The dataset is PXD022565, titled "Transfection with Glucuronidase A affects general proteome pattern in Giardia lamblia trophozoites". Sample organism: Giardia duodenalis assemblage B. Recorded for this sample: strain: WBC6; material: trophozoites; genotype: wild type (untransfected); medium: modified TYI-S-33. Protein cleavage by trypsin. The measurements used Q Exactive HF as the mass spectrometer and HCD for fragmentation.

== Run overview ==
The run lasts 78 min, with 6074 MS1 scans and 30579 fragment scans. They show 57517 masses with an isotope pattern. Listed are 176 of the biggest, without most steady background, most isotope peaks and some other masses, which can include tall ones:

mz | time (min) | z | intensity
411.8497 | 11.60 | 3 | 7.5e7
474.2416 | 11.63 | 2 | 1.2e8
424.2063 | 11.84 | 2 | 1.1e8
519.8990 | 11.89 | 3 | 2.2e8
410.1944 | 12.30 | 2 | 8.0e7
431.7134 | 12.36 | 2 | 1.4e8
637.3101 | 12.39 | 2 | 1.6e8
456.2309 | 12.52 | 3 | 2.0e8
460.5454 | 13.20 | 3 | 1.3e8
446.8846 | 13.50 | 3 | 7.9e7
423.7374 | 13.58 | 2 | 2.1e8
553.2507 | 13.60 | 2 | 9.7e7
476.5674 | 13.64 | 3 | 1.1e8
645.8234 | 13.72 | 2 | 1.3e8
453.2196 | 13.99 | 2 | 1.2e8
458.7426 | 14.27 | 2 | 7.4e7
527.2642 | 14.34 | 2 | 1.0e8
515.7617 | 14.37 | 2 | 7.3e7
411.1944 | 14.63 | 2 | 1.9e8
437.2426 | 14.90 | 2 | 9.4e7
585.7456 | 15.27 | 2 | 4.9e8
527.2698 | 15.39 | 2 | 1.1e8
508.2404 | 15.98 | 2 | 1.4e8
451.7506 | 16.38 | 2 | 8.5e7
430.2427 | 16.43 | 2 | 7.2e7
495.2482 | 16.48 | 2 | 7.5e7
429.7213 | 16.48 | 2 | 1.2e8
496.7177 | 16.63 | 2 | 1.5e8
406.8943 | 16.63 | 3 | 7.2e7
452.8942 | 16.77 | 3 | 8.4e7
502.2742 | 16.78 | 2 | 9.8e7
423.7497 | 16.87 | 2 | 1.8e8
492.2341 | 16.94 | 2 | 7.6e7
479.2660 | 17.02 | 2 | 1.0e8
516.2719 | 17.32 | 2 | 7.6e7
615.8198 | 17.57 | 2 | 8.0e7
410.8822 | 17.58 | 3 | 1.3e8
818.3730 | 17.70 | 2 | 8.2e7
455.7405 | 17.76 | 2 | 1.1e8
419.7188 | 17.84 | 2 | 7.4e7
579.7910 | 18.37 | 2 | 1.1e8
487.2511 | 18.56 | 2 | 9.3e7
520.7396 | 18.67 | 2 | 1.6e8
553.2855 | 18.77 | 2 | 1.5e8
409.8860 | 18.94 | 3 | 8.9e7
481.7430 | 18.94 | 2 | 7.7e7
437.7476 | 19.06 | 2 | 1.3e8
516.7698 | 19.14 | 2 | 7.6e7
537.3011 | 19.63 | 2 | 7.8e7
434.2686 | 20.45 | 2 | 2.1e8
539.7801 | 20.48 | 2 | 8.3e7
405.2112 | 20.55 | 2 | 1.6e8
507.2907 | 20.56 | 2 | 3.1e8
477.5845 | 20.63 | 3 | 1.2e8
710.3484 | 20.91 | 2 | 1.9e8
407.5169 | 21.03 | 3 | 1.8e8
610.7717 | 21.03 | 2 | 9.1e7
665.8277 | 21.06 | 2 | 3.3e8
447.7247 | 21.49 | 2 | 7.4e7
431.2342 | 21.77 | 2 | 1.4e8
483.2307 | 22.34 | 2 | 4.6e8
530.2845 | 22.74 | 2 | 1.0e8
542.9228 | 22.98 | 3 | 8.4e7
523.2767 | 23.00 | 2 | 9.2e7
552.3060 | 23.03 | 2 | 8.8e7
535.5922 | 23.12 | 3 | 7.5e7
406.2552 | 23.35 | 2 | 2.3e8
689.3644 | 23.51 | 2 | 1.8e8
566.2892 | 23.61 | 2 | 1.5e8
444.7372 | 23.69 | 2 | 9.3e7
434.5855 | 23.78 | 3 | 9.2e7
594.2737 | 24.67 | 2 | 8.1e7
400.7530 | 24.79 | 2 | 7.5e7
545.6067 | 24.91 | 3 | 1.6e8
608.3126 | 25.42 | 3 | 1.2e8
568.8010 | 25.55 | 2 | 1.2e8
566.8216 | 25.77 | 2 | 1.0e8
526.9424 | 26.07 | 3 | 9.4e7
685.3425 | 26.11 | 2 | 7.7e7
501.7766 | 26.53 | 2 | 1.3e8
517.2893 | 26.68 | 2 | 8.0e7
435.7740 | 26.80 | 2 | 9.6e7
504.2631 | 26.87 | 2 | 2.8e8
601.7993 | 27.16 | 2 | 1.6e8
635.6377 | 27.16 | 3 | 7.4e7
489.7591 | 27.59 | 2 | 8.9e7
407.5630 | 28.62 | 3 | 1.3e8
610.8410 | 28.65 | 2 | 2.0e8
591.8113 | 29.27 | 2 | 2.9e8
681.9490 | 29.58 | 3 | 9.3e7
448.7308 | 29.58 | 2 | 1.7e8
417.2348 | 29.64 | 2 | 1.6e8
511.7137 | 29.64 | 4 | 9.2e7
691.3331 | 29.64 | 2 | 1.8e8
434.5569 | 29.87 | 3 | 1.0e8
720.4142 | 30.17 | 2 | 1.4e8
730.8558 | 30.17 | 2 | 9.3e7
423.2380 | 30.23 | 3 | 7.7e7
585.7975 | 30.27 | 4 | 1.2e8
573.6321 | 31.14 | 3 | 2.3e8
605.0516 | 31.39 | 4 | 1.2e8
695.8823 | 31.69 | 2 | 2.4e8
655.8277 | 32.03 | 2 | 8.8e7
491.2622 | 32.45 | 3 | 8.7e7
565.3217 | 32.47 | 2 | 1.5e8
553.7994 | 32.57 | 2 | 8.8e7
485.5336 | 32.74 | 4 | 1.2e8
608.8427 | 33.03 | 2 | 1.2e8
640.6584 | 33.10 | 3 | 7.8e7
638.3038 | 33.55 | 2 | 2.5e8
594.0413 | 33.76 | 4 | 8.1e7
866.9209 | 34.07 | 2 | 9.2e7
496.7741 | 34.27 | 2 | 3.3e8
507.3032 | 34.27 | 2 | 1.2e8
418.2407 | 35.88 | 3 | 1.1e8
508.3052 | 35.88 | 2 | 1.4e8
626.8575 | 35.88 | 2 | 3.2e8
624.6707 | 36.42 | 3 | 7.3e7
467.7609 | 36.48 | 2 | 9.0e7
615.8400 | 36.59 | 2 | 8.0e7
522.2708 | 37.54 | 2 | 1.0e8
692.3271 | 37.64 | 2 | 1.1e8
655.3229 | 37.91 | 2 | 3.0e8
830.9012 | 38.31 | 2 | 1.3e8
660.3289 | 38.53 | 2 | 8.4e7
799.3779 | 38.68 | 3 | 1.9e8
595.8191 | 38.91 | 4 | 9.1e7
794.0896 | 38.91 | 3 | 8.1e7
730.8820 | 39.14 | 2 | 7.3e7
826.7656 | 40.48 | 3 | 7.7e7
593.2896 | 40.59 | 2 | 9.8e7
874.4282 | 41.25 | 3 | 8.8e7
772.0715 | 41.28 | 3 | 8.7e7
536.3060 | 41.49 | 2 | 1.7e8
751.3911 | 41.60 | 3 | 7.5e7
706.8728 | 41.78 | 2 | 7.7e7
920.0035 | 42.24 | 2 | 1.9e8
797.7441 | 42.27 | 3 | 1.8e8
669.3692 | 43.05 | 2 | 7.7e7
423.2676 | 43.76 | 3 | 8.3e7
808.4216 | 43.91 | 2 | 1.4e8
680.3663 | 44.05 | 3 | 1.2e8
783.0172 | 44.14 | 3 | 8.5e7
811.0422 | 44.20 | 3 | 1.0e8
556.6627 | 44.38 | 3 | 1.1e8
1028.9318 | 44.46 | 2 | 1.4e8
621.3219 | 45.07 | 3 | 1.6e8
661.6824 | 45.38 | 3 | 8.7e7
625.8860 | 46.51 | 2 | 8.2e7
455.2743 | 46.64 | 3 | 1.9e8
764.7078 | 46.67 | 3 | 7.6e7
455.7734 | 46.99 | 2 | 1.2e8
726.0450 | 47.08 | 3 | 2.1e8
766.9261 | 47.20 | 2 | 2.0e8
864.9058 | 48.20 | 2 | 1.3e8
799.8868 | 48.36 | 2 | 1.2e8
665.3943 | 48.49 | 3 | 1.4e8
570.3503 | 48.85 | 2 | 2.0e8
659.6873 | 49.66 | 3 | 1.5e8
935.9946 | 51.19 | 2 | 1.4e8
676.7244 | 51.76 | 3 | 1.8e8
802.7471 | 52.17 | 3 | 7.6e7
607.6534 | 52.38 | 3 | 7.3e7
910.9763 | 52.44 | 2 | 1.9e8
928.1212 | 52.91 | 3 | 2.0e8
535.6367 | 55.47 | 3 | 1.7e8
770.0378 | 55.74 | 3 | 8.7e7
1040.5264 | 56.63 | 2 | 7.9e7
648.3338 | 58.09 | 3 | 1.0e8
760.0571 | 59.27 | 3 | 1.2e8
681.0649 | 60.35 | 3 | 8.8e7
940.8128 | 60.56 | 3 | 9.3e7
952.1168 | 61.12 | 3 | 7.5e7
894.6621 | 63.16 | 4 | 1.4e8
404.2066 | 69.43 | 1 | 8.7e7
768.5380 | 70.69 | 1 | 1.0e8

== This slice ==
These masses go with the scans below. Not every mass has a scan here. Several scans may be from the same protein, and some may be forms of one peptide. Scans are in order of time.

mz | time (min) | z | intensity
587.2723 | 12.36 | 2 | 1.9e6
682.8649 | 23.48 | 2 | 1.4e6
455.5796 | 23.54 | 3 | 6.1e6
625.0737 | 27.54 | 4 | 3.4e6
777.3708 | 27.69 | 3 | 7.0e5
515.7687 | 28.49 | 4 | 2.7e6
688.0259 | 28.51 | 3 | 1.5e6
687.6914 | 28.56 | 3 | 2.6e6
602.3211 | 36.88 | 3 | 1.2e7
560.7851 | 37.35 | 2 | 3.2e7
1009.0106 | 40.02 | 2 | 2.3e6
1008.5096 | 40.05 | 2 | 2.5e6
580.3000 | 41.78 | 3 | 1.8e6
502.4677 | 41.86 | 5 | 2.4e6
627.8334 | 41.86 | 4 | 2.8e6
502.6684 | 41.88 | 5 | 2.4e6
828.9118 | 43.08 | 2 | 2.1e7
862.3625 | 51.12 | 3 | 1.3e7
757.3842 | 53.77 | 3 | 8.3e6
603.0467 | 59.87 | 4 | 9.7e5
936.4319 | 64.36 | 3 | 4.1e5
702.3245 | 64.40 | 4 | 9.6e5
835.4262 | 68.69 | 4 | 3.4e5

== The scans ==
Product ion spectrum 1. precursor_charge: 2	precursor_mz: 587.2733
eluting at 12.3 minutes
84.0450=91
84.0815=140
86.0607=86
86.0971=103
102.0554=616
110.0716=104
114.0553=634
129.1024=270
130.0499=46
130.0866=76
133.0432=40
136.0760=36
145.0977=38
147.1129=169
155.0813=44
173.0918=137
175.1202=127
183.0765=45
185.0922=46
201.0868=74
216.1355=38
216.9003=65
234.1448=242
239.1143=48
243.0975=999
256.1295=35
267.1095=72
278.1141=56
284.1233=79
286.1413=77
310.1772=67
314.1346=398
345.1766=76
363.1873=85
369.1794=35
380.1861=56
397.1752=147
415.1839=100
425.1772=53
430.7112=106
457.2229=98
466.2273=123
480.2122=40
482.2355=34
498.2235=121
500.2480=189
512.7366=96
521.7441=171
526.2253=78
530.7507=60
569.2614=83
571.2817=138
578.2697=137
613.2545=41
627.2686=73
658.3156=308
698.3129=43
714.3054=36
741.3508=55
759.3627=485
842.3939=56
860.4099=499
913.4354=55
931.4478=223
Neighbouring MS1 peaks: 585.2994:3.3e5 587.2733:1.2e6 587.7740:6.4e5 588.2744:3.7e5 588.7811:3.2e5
Peaks accounted for: 147.1129 -> y1 +K, 234.1448 -> y2 +S, 363.1873 -> y3 +E, 500.2480 -> y4 +H, 571.2817 -> y5 +A, 658.3156 -> y6 +S, 759.3627 -> y7 +T, 380.1861 -> y7++, 860.4099 -> y8 +T, 430.7112 -> y8++, 931.4478 -> y9 +A, 466.2273 -> y9++, 530.7507 -> y10++ +E, 114.0553 -> b1 +[+42.0106]-A, 243.0975 -> b2 +E, 314.1346 -> b3 +A, 415.1839 -> b4 +T, 129.1024 -> y1-H2O, 130.0866 -> y1-NH3, 216.1355 -> y2-H2O, 345.1766 -> y3-H2O, 482.2355 -> y4-H2O, 741.3508 -> y7-H2O, 842.3939 -> y8-H2O, 913.4354 -> y9-H2O, 457.2229 -> y9-H2O++, 521.7441 -> y10-H2O++, 397.1752 -> b4-H2O, 498.2235 -> b5-H2O, 86.0607 -> a1, 578.2697 -> precursor-H2O++, 145.0977 -> AT-CO internal, 155.0813 -> AT-H2O internal, 173.0918 -> AT internal, 183.0765 -> EA-H2O internal, 201.0868 -> EA internal, 239.1143 -> HE-CO internal, 267.1095 -> HE internal, 425.1772 -> SAHE internal, 84.0450 -> immonium E-H2O, 84.0815 -> immonium K-NH3, 102.0554 -> immonium E, 110.0716 -> immonium H
Sequences that fit:
* [+42.0106]-AEATTSAHESK: 99%

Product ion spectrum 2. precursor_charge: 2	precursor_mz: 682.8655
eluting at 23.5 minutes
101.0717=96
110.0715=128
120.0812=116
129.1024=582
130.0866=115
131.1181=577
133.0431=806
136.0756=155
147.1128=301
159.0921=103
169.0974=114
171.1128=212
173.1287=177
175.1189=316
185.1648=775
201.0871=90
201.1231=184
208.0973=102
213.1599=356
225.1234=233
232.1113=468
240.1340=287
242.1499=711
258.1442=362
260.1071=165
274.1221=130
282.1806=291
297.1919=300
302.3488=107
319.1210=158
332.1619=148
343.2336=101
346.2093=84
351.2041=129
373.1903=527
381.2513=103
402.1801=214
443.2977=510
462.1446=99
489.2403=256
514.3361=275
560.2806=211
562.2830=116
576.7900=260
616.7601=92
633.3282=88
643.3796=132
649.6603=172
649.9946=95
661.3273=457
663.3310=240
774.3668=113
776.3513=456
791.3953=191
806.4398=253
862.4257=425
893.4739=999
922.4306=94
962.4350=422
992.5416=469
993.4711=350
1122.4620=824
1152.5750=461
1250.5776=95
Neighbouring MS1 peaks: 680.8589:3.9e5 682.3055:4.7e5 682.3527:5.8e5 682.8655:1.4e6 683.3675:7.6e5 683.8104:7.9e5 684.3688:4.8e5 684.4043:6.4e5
Peaks accounted for: 147.1128 -> y1 +K, 443.2977 -> y4 +PAK, 514.3361 -> y5 +A, 643.3796 -> y6 +E, 806.4398 -> y7 +Y, 893.4739 -> y8 +S, 992.5416 -> y9 +V, 1152.5750 -> y10 +C[+57.0215], 576.7900 -> y10++, 633.3282 -> y11++ +L, 213.1599 -> b2 +VL, 373.1903 -> b3 +C[+57.0215], 922.4306 -> b8, 129.1024 -> y1-H2O, 130.0866 -> y1-NH3, 185.1648 -> a2, 240.1340 -> APA internal, 297.1919 -> PAK internal, 133.0431 -> immonium C(cam), 136.0756 -> immonium Y
Sequences that fit:
* VLC[+57.0215]VSYEAPAKK: 99%
Another precursor seems to contribute: LQC[+57.0215]WDTAGQER/2 at m/z 682.31, with 175.1189 -> y1, 242.1499 -> b2, 402.1801 -> b3, 489.2403 -> y4, 560.2806 -> y5, 661.3273 -> y6, 776.3513 -> y7, 962.4350 -> y8, 1122.4620 -> y9

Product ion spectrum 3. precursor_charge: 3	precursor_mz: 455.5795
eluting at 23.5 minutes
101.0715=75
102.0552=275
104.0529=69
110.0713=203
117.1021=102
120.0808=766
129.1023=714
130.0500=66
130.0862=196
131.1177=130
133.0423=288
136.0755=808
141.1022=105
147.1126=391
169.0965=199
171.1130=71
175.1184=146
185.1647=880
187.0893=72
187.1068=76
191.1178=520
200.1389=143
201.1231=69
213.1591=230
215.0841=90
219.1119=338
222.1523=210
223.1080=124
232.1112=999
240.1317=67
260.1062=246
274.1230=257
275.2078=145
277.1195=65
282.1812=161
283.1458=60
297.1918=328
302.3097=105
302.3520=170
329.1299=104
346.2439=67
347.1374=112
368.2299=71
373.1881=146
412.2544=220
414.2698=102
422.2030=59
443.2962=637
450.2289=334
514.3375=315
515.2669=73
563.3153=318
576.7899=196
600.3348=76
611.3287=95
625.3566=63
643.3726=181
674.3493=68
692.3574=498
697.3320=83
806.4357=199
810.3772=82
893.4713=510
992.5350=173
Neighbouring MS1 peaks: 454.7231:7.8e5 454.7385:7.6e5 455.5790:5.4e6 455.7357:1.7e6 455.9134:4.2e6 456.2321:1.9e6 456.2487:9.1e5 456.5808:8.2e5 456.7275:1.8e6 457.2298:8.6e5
The same neutral mass as scan 2, in a different charge state and at about the same time. Recurring here: scan 2's y1, y4, y5, y6, y7, y8, y9 and y10++.
Peaks accounted for: 147.1126 -> y1 +K, 275.2078 -> y2 +K, 346.2439 -> y3 +A, 443.2962 -> y4 +P, 222.1523 -> y4++, 514.3375 -> y5 +A, 643.3726 -> y6 +E, 806.4357 -> y7 +Y, 893.4713 -> y8 +S, 992.5350 -> y9 +V, 576.7899 -> y10++ +C[+57.0215], 213.1591 -> b2 +VL, 373.1881 -> b3 +C[+57.0215], 129.1023 -> y1-H2O, 130.0862 -> y1-NH3, 625.3566 -> y6-H2O, 185.1647 -> a2, 240.1317 -> APA internal, 297.1918 -> PAK internal, 347.1374 -> C[+57.0215]VS internal, 368.2299 -> APAK internal, 102.0552 -> immonium E, 133.0423 -> immonium C(cam), 136.0755 -> immonium Y
Sequences that fit:
* VLC[+57.0215]VSYEAPAKK: 99%

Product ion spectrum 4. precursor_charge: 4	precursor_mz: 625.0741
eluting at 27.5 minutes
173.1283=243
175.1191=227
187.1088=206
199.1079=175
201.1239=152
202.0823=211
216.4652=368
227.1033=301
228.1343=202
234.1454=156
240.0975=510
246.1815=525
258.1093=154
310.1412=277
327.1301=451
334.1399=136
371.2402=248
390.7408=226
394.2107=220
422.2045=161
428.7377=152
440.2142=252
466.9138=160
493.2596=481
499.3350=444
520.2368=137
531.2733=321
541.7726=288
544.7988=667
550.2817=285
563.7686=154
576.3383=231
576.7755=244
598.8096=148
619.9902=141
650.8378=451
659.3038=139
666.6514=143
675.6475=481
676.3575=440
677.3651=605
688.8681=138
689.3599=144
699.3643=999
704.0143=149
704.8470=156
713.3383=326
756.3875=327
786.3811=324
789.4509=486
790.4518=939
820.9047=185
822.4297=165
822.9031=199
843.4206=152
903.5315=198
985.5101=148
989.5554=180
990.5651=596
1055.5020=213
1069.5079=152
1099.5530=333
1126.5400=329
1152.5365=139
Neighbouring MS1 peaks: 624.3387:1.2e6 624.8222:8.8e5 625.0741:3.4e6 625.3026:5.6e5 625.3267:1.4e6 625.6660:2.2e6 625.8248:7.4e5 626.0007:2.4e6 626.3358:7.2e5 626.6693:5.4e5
Peaks accounted for: 246.1815 -> y2 +VK, 544.7988 -> y10++, 650.8378 -> y12++ +PD, 699.3643 -> y13++ +P, 756.3875 -> y14++ +N, 820.9047 -> y15++ +E, 666.6514 -> y18+++ +PEM, 371.2402 -> b3 +RTL, 499.3350 -> b4 +K, 428.7377 -> b7++ +PEM, 985.5101 -> b8 +E, 493.2596 -> b8++, 1099.5530 -> b9 +N, 550.2817 -> b9++, 598.8096 -> b10++ +P, 704.8470 -> b12++ +PD, 675.6475 -> b18+++, 1069.5079 -> b19++ +I, 713.3383 -> b19+++, 541.7726 -> b9-NH3++, 310.1412 -> PPD internal
Sequences that fit:
* RTLKPEMENPPDAGRGDC[+57.0215]IIVK picked at isotope +1: 90%

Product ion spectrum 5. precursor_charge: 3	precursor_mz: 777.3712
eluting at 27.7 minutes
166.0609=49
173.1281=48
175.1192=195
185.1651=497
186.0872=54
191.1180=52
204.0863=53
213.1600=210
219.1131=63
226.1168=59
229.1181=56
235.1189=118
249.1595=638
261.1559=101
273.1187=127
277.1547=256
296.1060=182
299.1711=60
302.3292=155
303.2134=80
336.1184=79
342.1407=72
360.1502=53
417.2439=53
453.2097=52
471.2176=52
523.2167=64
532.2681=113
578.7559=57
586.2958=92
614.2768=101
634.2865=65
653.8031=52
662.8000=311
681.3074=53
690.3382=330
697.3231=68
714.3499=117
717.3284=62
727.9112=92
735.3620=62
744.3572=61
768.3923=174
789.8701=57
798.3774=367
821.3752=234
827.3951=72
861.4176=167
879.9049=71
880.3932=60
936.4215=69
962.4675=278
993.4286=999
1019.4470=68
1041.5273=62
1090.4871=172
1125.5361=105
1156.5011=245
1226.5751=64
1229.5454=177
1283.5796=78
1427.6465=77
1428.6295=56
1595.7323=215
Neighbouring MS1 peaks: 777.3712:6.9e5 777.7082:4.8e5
Peaks accounted for: 586.2958 -> y6, 714.3499 -> y7 +Q, 861.4176 -> y8 +F, 962.4675 -> y9 +T, 1125.5361 -> y10 +Y, 1226.5751 -> y11 +T, 1283.5796 -> y12 +G, 1427.6465 -> y14 +GS, 1595.7323 -> y16 +PA, 798.3774 -> y16++, 879.9049 -> y17++ +Y, 213.1600 -> b2 +LV, 735.3620 -> b7, 697.3231 -> y7-NH3, 789.8701 -> y16-NH3++, 185.1651 -> a2, 226.1168 -> PAG internal, 273.1187 -> SGQ internal, 360.1502 -> SGQS internal, 471.2176 -> PAGSGT internal
Sequences that fit:
* LVSGQSYPAGSGTYTFQSSGHAK: 99%

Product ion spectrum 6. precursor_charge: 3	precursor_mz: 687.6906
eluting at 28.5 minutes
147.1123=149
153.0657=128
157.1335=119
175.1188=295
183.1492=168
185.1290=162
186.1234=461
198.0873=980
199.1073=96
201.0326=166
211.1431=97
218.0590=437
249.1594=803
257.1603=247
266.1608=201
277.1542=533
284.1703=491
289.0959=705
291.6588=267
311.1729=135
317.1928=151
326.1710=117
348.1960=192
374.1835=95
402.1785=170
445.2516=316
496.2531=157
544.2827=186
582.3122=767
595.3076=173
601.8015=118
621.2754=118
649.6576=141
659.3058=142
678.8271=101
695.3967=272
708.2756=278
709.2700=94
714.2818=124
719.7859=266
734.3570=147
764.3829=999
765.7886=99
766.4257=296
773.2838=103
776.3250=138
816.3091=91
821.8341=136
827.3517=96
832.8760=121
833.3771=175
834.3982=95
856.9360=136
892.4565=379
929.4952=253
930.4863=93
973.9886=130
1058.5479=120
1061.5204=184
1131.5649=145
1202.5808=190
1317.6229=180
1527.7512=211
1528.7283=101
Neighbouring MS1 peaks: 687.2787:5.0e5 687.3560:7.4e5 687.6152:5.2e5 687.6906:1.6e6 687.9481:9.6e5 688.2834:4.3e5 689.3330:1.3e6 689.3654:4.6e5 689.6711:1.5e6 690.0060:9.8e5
Peaks accounted for: 175.1188 -> y1 +R, 317.1928 -> y3 +AA, 445.2516 -> y4 +Q, 582.3122 -> y5 +H, 291.6588 -> y5++, 695.3967 -> y6 +I, 766.4257 -> y7 +A, 929.4952 -> y8 +Y, 1058.5479 -> y9 +E, 1202.5808 -> y11 +GS, 601.8015 -> y11++, 1317.6229 -> y12 +D, 659.3058 -> y12++, 1527.7512 -> y14 +PL, 764.3829 -> y14++, 856.9360 -> y16++ +GK, 892.4565 -> y17++ +A, 595.3076 -> y17+++, 973.9886 -> y18++ +Y, 649.6576 -> y18+++, 277.1542 -> b2 +IY, 348.1960 -> b3 +A, 1131.5649 -> b11, 249.1594 -> a2, 157.1335 -> AI-CO internal, 183.1492 -> PL-CO internal, 185.1290 -> AI internal, 186.1234 -> GK internal, 211.1431 -> PL internal, 257.1603 -> AGK internal, 326.1710 -> PLD internal
Sequences that fit:
* IYAGKPLDGSEYAIHQAAR picked at isotope +1: 99%

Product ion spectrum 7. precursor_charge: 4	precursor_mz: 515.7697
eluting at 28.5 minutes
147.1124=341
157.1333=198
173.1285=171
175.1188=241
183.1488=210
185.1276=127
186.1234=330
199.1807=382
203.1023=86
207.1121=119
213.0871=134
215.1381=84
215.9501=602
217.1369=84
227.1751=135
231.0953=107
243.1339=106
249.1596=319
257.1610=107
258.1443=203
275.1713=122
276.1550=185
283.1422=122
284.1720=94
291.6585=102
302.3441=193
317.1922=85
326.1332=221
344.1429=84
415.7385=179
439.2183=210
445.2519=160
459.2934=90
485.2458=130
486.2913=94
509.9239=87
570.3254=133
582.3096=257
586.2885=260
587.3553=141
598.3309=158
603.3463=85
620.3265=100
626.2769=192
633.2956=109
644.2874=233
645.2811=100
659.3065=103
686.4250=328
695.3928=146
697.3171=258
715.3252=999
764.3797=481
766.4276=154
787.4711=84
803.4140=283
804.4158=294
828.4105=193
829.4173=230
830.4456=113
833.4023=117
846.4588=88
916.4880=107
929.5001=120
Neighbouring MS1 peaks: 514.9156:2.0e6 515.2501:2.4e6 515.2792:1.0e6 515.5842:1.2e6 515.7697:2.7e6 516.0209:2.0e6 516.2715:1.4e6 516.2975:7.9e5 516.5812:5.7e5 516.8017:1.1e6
Peaks accounted for: 175.1188 -> y1 +R, 317.1922 -> y3 +AA, 445.2519 -> y4 +Q, 582.3096 -> y5 +H, 291.6585 -> y5++, 695.3928 -> y6 +I, 766.4276 -> y7 +A, 929.5001 -> y8 +Y, 659.3065 -> y12++, 764.3797 -> y14++ +PL, 509.9239 -> y14+++, 283.1422 -> y5-NH3++, 249.1596 -> a2
Sequences that fit:
* IYAGKPLDGSEYAIHQAAR: 99%
Another precursor seems to contribute: KPDTDSAIEFYEK/3 at m/z 514.91, with 147.1124 -> y1, 276.1550 -> y2, 439.2183 -> y3, 586.2885 -> y4, 644.2874 -> b6, 715.3252 -> b7, 828.4105 -> b8

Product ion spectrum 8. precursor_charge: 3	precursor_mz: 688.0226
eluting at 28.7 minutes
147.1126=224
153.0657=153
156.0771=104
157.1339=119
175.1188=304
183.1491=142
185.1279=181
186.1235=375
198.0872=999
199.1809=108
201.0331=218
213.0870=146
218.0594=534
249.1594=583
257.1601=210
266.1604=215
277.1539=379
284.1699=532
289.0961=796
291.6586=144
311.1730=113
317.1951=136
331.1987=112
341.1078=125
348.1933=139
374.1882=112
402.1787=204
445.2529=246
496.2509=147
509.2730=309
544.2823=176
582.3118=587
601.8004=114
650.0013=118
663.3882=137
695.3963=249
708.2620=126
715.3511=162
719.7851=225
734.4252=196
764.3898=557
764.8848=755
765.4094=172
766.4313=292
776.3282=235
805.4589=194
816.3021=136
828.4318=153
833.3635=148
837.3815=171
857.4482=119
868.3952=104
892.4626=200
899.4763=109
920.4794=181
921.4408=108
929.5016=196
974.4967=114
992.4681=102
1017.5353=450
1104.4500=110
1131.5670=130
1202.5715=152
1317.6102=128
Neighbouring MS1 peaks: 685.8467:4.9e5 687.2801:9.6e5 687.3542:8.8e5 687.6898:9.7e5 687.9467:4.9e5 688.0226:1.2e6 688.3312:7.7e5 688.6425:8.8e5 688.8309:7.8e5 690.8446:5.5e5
Peaks accounted for: 175.1188 -> y1 +R, 317.1951 -> y3 +AA, 445.2529 -> y4 +Q, 582.3118 -> y5 +H, 291.6586 -> y5++, 695.3963 -> y6 +I, 766.4313 -> y7 +A, 929.5016 -> y8 +Y, 1202.5715 -> y11 +GSE, 601.8004 -> y11++, 1317.6102 -> y12 +D, 764.3898 -> y14++ +PL, 828.4318 -> y15++ +K, 892.4626 -> y17++ +AG, 277.1539 -> b2 +IY, 348.1933 -> b3 +A, 1131.5670 -> b11, 249.1594 -> a2, 257.1601 -> AGK internal, 764.8848 -> y14++ 13C
Sequences that fit:
* IYAGKPLDGSEYAIHQAAR picked at isotope +2: 99%

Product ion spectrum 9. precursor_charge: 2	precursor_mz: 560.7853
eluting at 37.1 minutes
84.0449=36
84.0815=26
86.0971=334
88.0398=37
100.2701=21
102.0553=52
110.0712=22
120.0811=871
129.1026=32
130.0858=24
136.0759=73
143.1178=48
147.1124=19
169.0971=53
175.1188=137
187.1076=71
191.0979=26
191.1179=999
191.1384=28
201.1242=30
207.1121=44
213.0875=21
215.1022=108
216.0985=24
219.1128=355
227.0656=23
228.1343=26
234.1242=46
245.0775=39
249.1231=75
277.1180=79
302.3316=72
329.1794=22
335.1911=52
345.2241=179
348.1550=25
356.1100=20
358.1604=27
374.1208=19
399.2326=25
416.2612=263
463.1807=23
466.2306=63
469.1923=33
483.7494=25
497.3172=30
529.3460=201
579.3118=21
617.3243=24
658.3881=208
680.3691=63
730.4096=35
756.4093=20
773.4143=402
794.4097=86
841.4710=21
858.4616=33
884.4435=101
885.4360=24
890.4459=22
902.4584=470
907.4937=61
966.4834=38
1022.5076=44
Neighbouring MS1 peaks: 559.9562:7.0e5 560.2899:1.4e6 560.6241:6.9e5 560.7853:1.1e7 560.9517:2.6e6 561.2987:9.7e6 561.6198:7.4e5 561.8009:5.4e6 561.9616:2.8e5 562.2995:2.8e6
Peaks accounted for: 175.1188 -> y1 +R, 345.2241 -> y3 +GL, 416.2612 -> y4 +A, 529.3460 -> y5 +L, 658.3881 -> y6 +E, 773.4143 -> y7 +D, 902.4584 -> y8 +E, 219.1128 -> b2 +AF, 348.1550 -> b3 +E, 463.1807 -> b4 +D, 399.2326 -> y4-NH3, 884.4435 -> y8-H2O, 885.4360 -> y8-NH3, 191.1179 -> a2, 227.0656 -> ED-H2O internal, 245.0775 -> ED internal, 249.1231 -> FE-CO internal, 277.1180 -> FE internal, 356.1100 -> EDE-H2O internal, 358.1604 -> DEL internal, 374.1208 -> EDE internal, 84.0449 -> immonium E-H2O, 86.0971 -> immonium L/I, 88.0398 -> immonium D, 102.0553 -> immonium E, 120.0811 -> immonium F
Sequences that fit:
* AFEDELAGLR: 99%
Another precursor seems to contribute: VDLNTLMSTK/2 at m/z 561.30, with 147.1124 -> y1, 215.1022 -> b2, 335.1911 -> y3, 466.2306 -> y4, 680.3691 -> y6, 794.4097 -> y7, 907.4937 -> y8

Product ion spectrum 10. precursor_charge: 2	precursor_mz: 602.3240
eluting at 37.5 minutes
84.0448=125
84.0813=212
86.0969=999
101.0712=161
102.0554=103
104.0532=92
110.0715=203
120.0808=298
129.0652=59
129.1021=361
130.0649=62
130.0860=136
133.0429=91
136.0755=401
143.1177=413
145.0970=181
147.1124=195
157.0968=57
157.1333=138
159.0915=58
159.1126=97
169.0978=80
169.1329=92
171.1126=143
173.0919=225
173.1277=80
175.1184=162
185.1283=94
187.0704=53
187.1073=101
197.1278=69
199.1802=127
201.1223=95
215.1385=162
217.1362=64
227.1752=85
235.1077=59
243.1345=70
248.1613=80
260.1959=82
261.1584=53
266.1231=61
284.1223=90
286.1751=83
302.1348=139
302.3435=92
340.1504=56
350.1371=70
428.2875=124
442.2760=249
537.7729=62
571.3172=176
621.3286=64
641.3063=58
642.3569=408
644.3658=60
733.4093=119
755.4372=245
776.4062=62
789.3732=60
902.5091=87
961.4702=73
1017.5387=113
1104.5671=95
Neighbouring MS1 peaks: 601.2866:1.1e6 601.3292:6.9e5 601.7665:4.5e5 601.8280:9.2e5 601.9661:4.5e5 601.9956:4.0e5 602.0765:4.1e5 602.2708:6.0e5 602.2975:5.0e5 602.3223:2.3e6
Peaks accounted for: 175.1184 -> y1 +R, 442.2760 -> y4 +GPI, 571.3172 -> y5 +E, 642.3569 -> y6 +A, 755.4372 -> y7 +L, 902.5091 -> y8 +F, 1017.5387 -> y9 +D, 1104.5671 -> y10 +S, 187.1073 -> b2 +VS, 302.1348 -> b3 +D, 169.0978 -> b2-H2O, 284.1223 -> b3-H2O, 159.1126 -> a2, 350.1371 -> SDF internal, 84.0448 -> immonium E-H2O, 86.0969 -> immonium L/I, 102.0554 -> immonium E, 120.0808 -> immonium F
Sequences that fit:
* VSDFLAEGPIR: 99%

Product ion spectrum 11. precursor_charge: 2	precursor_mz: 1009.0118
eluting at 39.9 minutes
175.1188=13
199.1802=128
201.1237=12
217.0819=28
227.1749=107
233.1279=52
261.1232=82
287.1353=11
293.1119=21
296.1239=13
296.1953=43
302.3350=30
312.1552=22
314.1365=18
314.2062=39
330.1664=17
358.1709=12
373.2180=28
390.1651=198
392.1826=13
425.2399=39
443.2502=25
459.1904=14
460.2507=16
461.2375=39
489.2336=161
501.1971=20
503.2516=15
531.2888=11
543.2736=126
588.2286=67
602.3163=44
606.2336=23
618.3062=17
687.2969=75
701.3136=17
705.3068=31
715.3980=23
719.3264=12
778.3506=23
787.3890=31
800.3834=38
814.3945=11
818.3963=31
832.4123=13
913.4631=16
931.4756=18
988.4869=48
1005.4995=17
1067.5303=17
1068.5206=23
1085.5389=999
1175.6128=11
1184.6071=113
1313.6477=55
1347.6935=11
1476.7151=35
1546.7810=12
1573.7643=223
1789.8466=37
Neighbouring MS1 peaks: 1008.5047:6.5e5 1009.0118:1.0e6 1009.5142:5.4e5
Peaks accounted for: 175.1188 -> y1 +R, 373.2180 -> y3 +PT, 460.2507 -> y4 +S, 531.2888 -> y5 +A, 778.3506 -> y7 +C[+57.0215]S, 988.4869 -> y9 +PL, 1085.5389 -> y10 +P, 543.2736 -> y10++, 1184.6071 -> y11 +V, 1313.6477 -> y12 +E, 1476.7151 -> y13 +Y, 1573.7643 -> y14 +P, 787.3890 -> y14++, 1789.8466 -> y16 +SE, 227.1749 -> b2 +II, 314.2062 -> b3 +S, 443.2502 -> b4 +E, 832.4123 -> b7 +PYE, 931.4756 -> b8 +V, 1067.5303 -> y10-H2O, 1068.5206 -> y10-NH3, 296.1953 -> b3-H2O, 425.2399 -> b4-H2O, 814.3945 -> b7-H2O, 913.4631 -> b8-H2O, 199.1802 -> a2, 201.1237 -> IS internal, 217.0819 -> SE internal, 233.1279 -> PY-CO internal, 261.1232 -> PY internal, 293.1119 -> YE internal, 296.1239 -> SEP-H2O internal, 312.1552 -> ISE-H2O internal, 314.1365 -> SEP internal, 330.1664 -> ISE internal, 390.1651 -> EPY internal, 392.1826 -> YEV internal, 489.2336 -> PYEV internal
Sequences that fit:
* IISEPYEVPPLC[+57.0215]SASPTR picked at isotope +1: 99%

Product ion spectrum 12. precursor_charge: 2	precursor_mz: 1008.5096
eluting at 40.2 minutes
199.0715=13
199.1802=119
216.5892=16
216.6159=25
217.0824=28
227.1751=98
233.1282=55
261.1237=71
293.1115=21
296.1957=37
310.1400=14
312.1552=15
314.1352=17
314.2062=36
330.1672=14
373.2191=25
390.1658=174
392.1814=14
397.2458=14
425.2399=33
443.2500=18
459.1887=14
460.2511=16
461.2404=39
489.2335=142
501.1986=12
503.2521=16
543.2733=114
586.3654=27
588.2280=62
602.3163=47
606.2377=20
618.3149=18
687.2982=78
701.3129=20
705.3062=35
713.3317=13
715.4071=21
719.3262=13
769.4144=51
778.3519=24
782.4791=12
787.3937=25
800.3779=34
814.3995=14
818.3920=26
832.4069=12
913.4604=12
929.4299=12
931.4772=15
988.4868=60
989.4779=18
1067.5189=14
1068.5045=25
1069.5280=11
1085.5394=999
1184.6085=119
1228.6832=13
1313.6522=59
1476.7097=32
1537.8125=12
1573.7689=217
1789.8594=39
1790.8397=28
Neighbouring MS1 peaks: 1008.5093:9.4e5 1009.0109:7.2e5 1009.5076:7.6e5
Peaks accounted for: 373.2191 -> y3 +PTR, 460.2511 -> y4 +S, 618.3149 -> y6 +SA, 778.3519 -> y7 +C[+57.0215], 988.4868 -> y9 +PL, 1085.5394 -> y10 +P, 543.2733 -> y10++, 1184.6085 -> y11 +V, 1313.6522 -> y12 +E, 1476.7097 -> y13 +Y, 1573.7689 -> y14 +P, 787.3937 -> y14++, 227.1751 -> b2 +II, 314.2062 -> b3 +S, 443.2500 -> b4 +E, 832.4069 -> b7 +PYE, 931.4772 -> b8 +V, 1068.5045 -> y10-NH3, 296.1957 -> b3-H2O, 425.2399 -> b4-H2O, 814.3995 -> b7-H2O, 913.4604 -> b8-H2O, 199.1802 -> a2, 199.0715 -> SE-H2O internal, 217.0824 -> SE internal, 233.1282 -> PY-CO internal, 261.1237 -> PY internal, 293.1115 -> YE internal, 312.1552 -> ISE-H2O internal, 314.1352 -> SEP internal, 330.1672 -> ISE internal, 390.1658 -> EPY internal, 392.1814 -> YEV internal, 489.2335 -> PYEV internal
Sequences that fit:
* IISEPYEVPPLC[+57.0215]SASPTR: 99%

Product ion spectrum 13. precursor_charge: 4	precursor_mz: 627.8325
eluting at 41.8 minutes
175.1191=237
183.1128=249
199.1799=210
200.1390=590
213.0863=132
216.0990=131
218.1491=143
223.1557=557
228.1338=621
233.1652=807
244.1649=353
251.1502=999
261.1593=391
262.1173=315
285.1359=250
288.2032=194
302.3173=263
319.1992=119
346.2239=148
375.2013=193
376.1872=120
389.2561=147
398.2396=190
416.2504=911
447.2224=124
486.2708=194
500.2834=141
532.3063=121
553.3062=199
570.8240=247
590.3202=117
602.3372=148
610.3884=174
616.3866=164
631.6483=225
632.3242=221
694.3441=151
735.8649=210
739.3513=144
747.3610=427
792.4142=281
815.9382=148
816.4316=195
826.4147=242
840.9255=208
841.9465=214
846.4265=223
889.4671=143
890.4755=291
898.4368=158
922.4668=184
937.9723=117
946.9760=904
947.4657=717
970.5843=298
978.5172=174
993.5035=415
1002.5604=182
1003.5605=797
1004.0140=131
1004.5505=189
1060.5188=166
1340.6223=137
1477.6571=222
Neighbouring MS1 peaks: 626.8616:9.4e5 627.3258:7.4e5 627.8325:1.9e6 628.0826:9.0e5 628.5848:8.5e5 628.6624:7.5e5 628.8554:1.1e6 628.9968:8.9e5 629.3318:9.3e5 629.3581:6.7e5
Peaks accounted for: 218.1491 -> y2 +AK, 319.1992 -> y3 +T, 416.2504 -> y4 +P, 553.3062 -> y5 +H, 826.4147 -> y7 +C[+57.0215]I, 840.9255 -> y14++, 898.4368 -> y15++ +D, 946.9760 -> y16++ +P, 631.6483 -> y16+++, 1060.5188 -> y18++ +NL, 389.2561 -> b3 +KFL, 616.3866 -> b5 +NL, 735.8649 -> b12++, 792.4142 -> b13++ +I, 841.9465 -> b14++ +V, 978.5172 -> b16++ +C[+57.0215]I, 200.1390 -> y2-H2O, 398.2396 -> y4-H2O, 937.9723 -> y16-H2O++, 486.2708 -> b4-NH3, 375.2013 -> FLN internal
Sequences that fit:
* KFLNLPDEMRPEIVC[+57.0215]IHPTAK: 99%

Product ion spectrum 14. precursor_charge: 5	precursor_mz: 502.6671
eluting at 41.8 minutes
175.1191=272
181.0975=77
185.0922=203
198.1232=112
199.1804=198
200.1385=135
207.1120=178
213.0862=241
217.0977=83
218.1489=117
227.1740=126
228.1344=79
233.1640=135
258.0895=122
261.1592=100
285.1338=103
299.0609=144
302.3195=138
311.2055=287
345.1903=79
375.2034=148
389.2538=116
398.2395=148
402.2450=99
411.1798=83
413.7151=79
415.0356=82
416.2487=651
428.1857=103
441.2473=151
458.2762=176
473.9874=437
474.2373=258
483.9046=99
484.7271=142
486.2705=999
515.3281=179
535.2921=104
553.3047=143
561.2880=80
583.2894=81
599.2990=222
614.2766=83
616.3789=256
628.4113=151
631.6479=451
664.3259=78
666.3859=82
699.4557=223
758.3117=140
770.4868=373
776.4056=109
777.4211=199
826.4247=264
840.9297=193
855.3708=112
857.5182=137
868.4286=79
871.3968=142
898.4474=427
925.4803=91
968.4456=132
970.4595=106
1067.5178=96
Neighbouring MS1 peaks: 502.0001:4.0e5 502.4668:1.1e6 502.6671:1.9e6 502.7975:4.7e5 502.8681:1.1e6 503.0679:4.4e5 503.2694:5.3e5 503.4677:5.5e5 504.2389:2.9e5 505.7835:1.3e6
Peaks accounted for: 218.1489 -> y2 +AK, 416.2487 -> y4 +PT, 553.3047 -> y5 +H, 666.3859 -> y6 +I, 826.4247 -> y7 +C[+57.0215], 413.7151 -> y7++, 925.4803 -> y8 +V, 776.4056 -> y13++, 840.9297 -> y14++ +E, 898.4474 -> y15++ +D, 599.2990 -> y15+++, 631.6479 -> y16+++ +P, 389.2538 -> b3 +KFL, 616.3789 -> b5 +NL, 200.1385 -> y2-H2O, 398.2395 -> y4-H2O, 535.2921 -> y5-H2O, 486.2705 -> b4-NH3, 375.2034 -> FLN internal, 411.1798 -> C[+57.0215]IH internal
Sequences that fit:
* KFLNLPDEMRPEIVC[+57.0215]IHPTAK picked at isotope +1: 99%

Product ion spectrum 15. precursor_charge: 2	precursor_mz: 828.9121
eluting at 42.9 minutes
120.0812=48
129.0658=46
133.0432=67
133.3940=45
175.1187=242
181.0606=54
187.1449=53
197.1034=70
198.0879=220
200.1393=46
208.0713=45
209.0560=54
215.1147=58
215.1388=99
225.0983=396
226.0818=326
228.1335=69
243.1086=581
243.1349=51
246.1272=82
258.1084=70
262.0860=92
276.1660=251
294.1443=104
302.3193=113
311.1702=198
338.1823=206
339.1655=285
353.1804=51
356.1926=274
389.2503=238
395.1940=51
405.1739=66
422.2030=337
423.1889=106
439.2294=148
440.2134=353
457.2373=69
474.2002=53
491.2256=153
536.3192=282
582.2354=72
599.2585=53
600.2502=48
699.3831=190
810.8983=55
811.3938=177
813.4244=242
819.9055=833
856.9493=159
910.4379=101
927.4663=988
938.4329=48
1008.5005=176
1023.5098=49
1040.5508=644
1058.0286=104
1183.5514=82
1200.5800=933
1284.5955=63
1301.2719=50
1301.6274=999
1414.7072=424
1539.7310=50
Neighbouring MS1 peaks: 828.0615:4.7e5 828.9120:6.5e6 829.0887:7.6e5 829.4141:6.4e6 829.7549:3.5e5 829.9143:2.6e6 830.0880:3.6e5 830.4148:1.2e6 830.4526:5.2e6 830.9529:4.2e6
Peaks accounted for: 175.1187 -> y1 +R, 276.1660 -> y2 +T, 389.2503 -> y3 +L, 536.3192 -> y4 +F, 699.3831 -> y5 +Y, 813.4244 -> y6 +N, 927.4663 -> y7 +N, 1040.5508 -> y8 +I, 1200.5800 -> y9 +C[+57.0215], 1301.6274 -> y10 +T, 1414.7072 -> y11 +L, 243.1086 -> b2 +QN, 356.1926 -> b3 +L, 457.2373 -> b4 +T, 910.4379 -> y7-NH3, 1183.5514 -> y9-NH3, 1284.5955 -> y10-NH3, 225.0983 -> b2-H2O, 226.0818 -> b2-NH3, 338.1823 -> b3-H2O, 339.1655 -> b3-NH3, 439.2294 -> b4-H2O, 440.2134 -> b4-NH3, 599.2585 -> b5-H2O, 215.1147 -> a2, 819.9055 -> precursor-H2O++, 187.1449 -> LT-CO internal, 200.1393 -> NL-CO internal, 215.1388 -> LT internal, 228.1335 -> NL internal, 262.0860 -> TC[+57.0215] internal, 120.0812 -> immonium F, 133.0432 -> immonium C(cam)
Sequences that fit:
* QNLTC[+57.0215]INNYFLTR: 99%

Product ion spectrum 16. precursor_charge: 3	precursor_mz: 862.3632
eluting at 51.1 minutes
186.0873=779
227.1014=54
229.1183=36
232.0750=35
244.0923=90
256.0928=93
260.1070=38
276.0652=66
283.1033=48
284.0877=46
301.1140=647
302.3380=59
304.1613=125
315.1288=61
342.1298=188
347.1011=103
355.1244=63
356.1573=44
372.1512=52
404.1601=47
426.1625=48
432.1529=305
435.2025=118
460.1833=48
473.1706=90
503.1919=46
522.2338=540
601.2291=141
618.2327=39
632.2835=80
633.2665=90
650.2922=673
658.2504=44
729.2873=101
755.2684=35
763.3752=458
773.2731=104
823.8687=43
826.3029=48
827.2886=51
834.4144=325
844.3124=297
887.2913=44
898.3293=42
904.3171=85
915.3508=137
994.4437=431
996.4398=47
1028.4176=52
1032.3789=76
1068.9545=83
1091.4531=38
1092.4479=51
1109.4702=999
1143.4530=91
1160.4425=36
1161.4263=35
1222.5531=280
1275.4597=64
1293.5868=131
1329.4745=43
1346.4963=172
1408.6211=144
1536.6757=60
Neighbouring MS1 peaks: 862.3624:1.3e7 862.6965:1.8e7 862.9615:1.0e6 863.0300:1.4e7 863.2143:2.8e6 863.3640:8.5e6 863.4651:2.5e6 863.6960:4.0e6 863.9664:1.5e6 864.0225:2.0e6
Peaks accounted for: none made
Sequences that fit: unidentified

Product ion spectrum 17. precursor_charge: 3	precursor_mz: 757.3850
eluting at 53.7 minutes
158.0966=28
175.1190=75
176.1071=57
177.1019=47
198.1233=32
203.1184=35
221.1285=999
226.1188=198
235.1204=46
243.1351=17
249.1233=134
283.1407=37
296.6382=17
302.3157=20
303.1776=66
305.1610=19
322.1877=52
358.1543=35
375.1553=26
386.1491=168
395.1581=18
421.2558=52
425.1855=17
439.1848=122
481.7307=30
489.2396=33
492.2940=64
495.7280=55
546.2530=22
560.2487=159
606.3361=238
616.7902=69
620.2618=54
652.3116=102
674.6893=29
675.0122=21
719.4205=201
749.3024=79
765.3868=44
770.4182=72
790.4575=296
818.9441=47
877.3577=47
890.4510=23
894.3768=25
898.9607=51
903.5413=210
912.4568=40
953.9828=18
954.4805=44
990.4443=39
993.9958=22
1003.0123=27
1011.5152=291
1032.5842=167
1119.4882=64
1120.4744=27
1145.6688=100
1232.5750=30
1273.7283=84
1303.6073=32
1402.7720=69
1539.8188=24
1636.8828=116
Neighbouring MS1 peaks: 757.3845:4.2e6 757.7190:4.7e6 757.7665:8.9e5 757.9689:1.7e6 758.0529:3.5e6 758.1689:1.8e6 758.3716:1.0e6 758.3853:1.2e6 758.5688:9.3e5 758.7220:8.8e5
Peaks accounted for: 175.1190 -> y1 +R, 322.1877 -> y2 +F, 421.2558 -> y3 +V, 492.2940 -> y4 +A, 606.3361 -> y5 +N, 719.4205 -> y6 +I, 790.4575 -> y7 +A, 903.5413 -> y8 +L, 1032.5842 -> y9 +E, 1145.6688 -> y10 +L, 1273.7283 -> y11 +Q, 1402.7720 -> y12 +E, 1539.8188 -> y13 +H, 770.4182 -> y13++, 1636.8828 -> y14 +P, 818.9441 -> y14++, 898.9607 -> y15++ +C[+57.0215], 1011.5152 -> y17++ +PQ, 249.1233 -> b2 +TF, 305.1610 -> y2-NH3, 890.4510 -> y15-NH3++, 953.9828 -> y16-H2O++, 954.4805 -> y16-NH3++, 221.1285 -> a2, 198.1233 -> PQ-CO internal, 226.1188 -> PQ internal, 235.1204 -> PH internal, 243.1351 -> LE internal, 386.1491 -> PQC[+57.0215] internal, 620.2618 -> PQC[+57.0215]PH internal, 749.3024 -> PQC[+57.0215]PHE internal
Sequences that fit:
* TFPQC[+57.0215]PHEQLELAINAVFR: 99%
Another precursor seems to contribute: FMHSEEKPDTELEEFAHLGIHPANIFLYADGAR/5 at m/z 757.77, with 303.1776 -> y3, 489.2396 -> y5, 765.3868 -> y7, 912.4568 -> y8

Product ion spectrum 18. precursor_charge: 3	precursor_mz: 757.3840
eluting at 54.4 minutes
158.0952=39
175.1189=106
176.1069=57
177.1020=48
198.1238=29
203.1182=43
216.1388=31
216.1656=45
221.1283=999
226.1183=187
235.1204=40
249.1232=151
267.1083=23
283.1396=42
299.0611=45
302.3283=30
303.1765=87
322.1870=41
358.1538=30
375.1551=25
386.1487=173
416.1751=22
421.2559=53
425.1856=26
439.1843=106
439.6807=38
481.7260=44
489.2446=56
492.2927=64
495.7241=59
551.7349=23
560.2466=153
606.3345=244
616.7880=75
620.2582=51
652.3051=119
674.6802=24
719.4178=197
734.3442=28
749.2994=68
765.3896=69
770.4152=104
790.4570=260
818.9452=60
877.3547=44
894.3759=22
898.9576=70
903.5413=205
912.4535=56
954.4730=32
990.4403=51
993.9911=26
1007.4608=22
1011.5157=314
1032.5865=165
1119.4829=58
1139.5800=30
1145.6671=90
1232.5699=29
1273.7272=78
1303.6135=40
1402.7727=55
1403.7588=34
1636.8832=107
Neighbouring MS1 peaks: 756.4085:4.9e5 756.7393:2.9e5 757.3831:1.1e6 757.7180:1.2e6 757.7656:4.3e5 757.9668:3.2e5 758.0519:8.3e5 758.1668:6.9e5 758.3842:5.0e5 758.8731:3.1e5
Same precursor as scan 17. Shared peaks include that scan's y10, y11, y12, y13++, y14, y14++, y15++ and y17++.
Peaks accounted for: 175.1189 -> y1 +R, 322.1870 -> y2 +F, 421.2559 -> y3 +V, 492.2927 -> y4 +A, 606.3345 -> y5 +N, 719.4178 -> y6 +I, 790.4570 -> y7 +A, 903.5413 -> y8 +L, 1032.5865 -> y9 +E, 1145.6671 -> y10 +L, 1273.7272 -> y11 +Q, 1402.7727 -> y12 +E, 770.4152 -> y13++ +H, 1636.8832 -> y14 +P, 818.9452 -> y14++, 898.9576 -> y15++ +C[+57.0215], 1011.5157 -> y17++ +PQ, 674.6802 -> y17+++, 249.1232 -> b2 +TF, 954.4730 -> y16-NH3++, 221.1283 -> a2, 198.1238 -> PQ-CO internal, 226.1183 -> PQ internal, 235.1204 -> PH internal, 267.1083 -> HE internal, 386.1487 -> PQC[+57.0215] internal, 620.2582 -> PQC[+57.0215]PH internal, 734.3442 -> PHEQLE internal, 749.2994 -> PQC[+57.0215]PHE internal
Sequences that fit:
* TFPQC[+57.0215]PHEQLELAINAVFR: 99%

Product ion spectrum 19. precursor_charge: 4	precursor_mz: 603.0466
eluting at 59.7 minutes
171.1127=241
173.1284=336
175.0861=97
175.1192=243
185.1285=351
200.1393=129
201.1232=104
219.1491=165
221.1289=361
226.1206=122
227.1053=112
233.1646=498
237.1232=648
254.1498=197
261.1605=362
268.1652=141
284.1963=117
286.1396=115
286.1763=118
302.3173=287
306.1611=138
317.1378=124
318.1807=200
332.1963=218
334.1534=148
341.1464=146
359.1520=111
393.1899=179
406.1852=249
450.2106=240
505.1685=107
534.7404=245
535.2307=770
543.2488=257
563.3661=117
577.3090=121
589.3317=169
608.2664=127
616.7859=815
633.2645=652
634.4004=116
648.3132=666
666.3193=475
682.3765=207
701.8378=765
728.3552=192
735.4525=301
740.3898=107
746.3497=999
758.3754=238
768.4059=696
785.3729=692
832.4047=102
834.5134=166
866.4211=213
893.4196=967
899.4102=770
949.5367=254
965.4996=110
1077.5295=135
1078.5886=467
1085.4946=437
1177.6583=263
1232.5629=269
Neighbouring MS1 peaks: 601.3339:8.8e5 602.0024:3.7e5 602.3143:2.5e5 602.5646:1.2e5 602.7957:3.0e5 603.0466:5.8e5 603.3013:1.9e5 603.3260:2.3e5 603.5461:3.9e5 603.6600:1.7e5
Peaks accounted for: 175.1192 -> y1 +R, 406.1852 -> y3 +C[+57.0215]A, 535.2307 -> y4 +E, 648.3132 -> y5 +I, 785.3729 -> y6 +H, 393.1899 -> y6++, 899.4102 -> y7 +N, 450.2106 -> y7++, 1085.4946 -> y8 +W, 543.2488 -> y8++, 1232.5629 -> y9 +F, 616.7859 -> y9++, 666.3193 -> y10++ +V, 701.8378 -> y11++ +A, 758.3754 -> y12++ +L, 633.2645 -> b6, 317.1378 -> b6++, 746.3497 -> b7 +L, 893.4196 -> b8 +F, 1077.5295 -> b10 +LA, 534.7404 -> y8-NH3++, 608.2664 -> y9-NH3++, 965.4996 -> y16-H2O++, 226.1206 -> b2-H2O, 227.1053 -> b2-NH3, 171.1127 -> AV internal, 185.1285 -> AL internal, 233.1646 -> LF-CO internal, 261.1605 -> LF internal, 268.1652 -> TAL-H2O internal, 284.1963 -> LAV internal, 286.1763 -> TAL internal, 306.1611 -> FW-CO internal, 318.1807 -> AVF internal, 332.1963 -> ALF internal, 334.1534 -> FW internal
Sequences that fit:
* KDGC[+57.0215]TALFLAVFWNHIEC[+57.0215]AR picked at isotope +1: 99%

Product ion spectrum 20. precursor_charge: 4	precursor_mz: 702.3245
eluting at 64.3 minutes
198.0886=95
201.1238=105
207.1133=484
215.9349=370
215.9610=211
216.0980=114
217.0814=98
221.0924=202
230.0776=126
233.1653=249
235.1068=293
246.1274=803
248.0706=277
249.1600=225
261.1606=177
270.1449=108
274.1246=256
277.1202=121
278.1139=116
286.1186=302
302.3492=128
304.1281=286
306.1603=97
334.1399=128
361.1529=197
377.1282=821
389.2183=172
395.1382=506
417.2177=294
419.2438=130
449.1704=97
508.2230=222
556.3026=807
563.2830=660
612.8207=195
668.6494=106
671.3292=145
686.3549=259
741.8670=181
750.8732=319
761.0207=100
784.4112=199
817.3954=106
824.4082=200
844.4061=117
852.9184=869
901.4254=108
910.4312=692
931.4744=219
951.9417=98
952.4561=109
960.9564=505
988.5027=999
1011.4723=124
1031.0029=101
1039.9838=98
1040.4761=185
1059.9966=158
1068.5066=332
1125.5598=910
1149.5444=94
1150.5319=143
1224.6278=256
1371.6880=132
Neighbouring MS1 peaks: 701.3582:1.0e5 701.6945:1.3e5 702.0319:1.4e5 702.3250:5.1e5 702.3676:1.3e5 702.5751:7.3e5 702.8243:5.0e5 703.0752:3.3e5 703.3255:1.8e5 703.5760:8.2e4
Peaks accounted for: 306.1603 -> y2 +MR, 419.2438 -> y3 +L, 556.3026 -> y4 +H, 671.3292 -> y5 +D, 784.4112 -> y6 +L, 931.4744 -> y7 +F, 988.5027 -> y8 +G, 1125.5598 -> y9 +H, 563.2830 -> y9++, 1224.6278 -> y10 +V, 612.8207 -> y10++, 1371.6880 -> y11 +F, 686.3549 -> y11++, 750.8732 -> y12++ +E, 824.4082 -> y13++ +F, 852.9184 -> y14++ +G, 910.4312 -> y15++ +D, 960.9564 -> y16++ +T, 1011.4723 -> y17++ +T, 1039.9838 -> y18++ +G, 1068.5066 -> y19++ +G, 235.1068 -> b2 +FS, 395.1382 -> b3 +C[+57.0215], 508.2230 -> b4 +I, 270.1449 -> y4-NH3++, 741.8670 -> y12-H2O++, 844.4061 -> y14-NH3++, 901.4254 -> y15-H2O++, 951.9417 -> y16-H2O++, 1059.9966 -> y19-NH3++, 377.1282 -> b3-H2O, 207.1133 -> a2, 198.0886 -> GGT-H2O internal, 216.0980 -> GGT internal, 217.0814 -> TD internal, 221.0924 -> YG internal, 233.1653 -> FL-CO internal, 248.0706 -> SC[+57.0215] internal, 261.1606 -> FL internal, 277.1202 -> FE internal, 278.1139 -> YGG internal, 334.1399 -> GFE internal, 361.1529 -> SC[+57.0215]I internal
Sequences that fit:
* FSC[+57.0215]IYGGTTDGFEFVHGFLDHLMR: 99%

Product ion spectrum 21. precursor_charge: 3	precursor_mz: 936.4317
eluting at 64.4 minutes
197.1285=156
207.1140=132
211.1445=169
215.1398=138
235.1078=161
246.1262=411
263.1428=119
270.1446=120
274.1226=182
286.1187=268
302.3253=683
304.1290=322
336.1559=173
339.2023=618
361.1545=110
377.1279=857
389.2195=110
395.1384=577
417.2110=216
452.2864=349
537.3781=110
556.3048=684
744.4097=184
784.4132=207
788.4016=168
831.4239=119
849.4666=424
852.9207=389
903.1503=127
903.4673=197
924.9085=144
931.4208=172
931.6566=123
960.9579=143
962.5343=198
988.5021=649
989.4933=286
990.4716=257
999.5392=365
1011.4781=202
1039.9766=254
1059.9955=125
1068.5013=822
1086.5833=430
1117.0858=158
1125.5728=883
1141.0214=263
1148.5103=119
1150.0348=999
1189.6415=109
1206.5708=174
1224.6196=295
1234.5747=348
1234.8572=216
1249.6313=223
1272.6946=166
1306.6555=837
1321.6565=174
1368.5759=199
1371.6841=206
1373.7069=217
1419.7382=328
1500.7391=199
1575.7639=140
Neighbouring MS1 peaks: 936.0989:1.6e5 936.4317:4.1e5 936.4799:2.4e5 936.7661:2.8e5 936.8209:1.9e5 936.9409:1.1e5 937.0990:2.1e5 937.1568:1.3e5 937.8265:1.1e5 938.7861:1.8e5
Peaks accounted for: 556.3048 -> y4, 784.4132 -> y6 +LD, 988.5021 -> y8 +GF, 1125.5728 -> y9 +H, 1224.6196 -> y10 +V, 1371.6841 -> y11 +F, 1500.7391 -> y12 +E, 852.9207 -> y14++ +GF, 960.9579 -> y16++ +TD, 1011.4781 -> y17++ +T, 1150.0348 -> y20++ +YGG, 1206.5708 -> y21++ +I, 235.1078 -> b2 +FS, 395.1384 -> b3 +C[+57.0215], 270.1446 -> y4-NH3++, 1059.9955 -> y19-NH3++, 1141.0214 -> y20-H2O++, 377.1279 -> b3-H2O, 207.1140 -> a2, 246.1262 -> C[+57.0215]I-CO internal, 274.1226 -> C[+57.0215]I internal, 361.1545 -> SC[+57.0215]I internal
Sequences that fit:
* FSC[+57.0215]IYGGTTDGFEFVHGFLDHLMR picked at isotope +1: 99%

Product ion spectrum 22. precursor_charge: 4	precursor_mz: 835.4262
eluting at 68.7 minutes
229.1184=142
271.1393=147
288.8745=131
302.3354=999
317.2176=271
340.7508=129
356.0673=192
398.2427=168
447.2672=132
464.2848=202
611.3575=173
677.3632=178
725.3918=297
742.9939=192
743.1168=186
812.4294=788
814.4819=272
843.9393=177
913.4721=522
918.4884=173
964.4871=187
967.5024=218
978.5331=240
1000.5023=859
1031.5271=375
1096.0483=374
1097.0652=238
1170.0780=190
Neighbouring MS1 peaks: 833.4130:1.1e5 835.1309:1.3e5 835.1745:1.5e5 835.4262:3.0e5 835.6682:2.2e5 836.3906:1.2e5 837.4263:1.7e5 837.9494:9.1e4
Peaks accounted for: 317.2176 -> y3 +GIK, 464.2848 -> y4 +F, 611.3575 -> y5 +F, 725.3918 -> y6 +N, 812.4294 -> y7 +S, 913.4721 -> y8 +T, 1000.5023 -> y9 +S, 814.4819 -> b7, 843.9393 -> b15++, 1031.5271 -> b18++ +FVE, 1096.0483 -> b19++ +E, 229.1184 -> LD internal
Sequences that fit:
* KSFPIQLYLDAATHTFVEEFSTSNFFGIK picked at isotope +1: 90%

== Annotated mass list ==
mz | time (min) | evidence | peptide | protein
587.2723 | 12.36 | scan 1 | [+42.0106]-AEATTSAHESK | -
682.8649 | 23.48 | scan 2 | VLC[+57.0215]VSYEAPAKK | -
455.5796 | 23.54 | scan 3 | VLC[+57.0215]VSYEAPAKK | -
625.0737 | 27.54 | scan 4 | RTLKPEMENPPDAGRGDC[+57.0215]IIVK picked at isotope +1 | -
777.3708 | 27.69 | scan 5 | LVSGQSYPAGSGTYTFQSSGHAK | -
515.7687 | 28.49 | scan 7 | IYAGKPLDGSEYAIHQAAR | -
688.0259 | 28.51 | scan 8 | IYAGKPLDGSEYAIHQAAR picked at isotope +2 | -
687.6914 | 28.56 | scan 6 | IYAGKPLDGSEYAIHQAAR picked at isotope +1 | -
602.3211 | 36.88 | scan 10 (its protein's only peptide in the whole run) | VSDFLAEGPIR | Cilia- and flagella-associated protein 52 (A0A132NUB4) (rests on one peptide)
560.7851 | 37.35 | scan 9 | AFEDELAGLR | -
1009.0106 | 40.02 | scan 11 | IISEPYEVPPLC[+57.0215]SASPTR picked at isotope +1 | -
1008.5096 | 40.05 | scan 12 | IISEPYEVPPLC[+57.0215]SASPTR | -
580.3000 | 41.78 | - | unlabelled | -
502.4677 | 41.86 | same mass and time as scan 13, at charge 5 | KFLNLPDEMRPEIVC[+57.0215]IHPTAK | -
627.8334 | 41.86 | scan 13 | KFLNLPDEMRPEIVC[+57.0215]IHPTAK | -
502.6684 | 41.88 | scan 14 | KFLNLPDEMRPEIVC[+57.0215]IHPTAK picked at isotope +1 | -
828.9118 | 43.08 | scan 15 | QNLTC[+57.0215]INNYFLTR | -
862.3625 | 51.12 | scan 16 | unlabelled | -
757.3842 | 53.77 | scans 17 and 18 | TFPQC[+57.0215]PHEQLELAINAVFR | -
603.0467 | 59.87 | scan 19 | KDGC[+57.0215]TALFLAVFWNHIEC[+57.0215]AR picked at isotope +1 | -
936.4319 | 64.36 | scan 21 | FSC[+57.0215]IYGGTTDGFEFVHGFLDHLMR picked at isotope +1 | -
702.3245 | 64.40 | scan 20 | FSC[+57.0215]IYGGTTDGFEFVHGFLDHLMR | -
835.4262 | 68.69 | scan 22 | KSFPIQLYLDAATHTFVEEFSTSNFFGIK picked at isotope +1 | -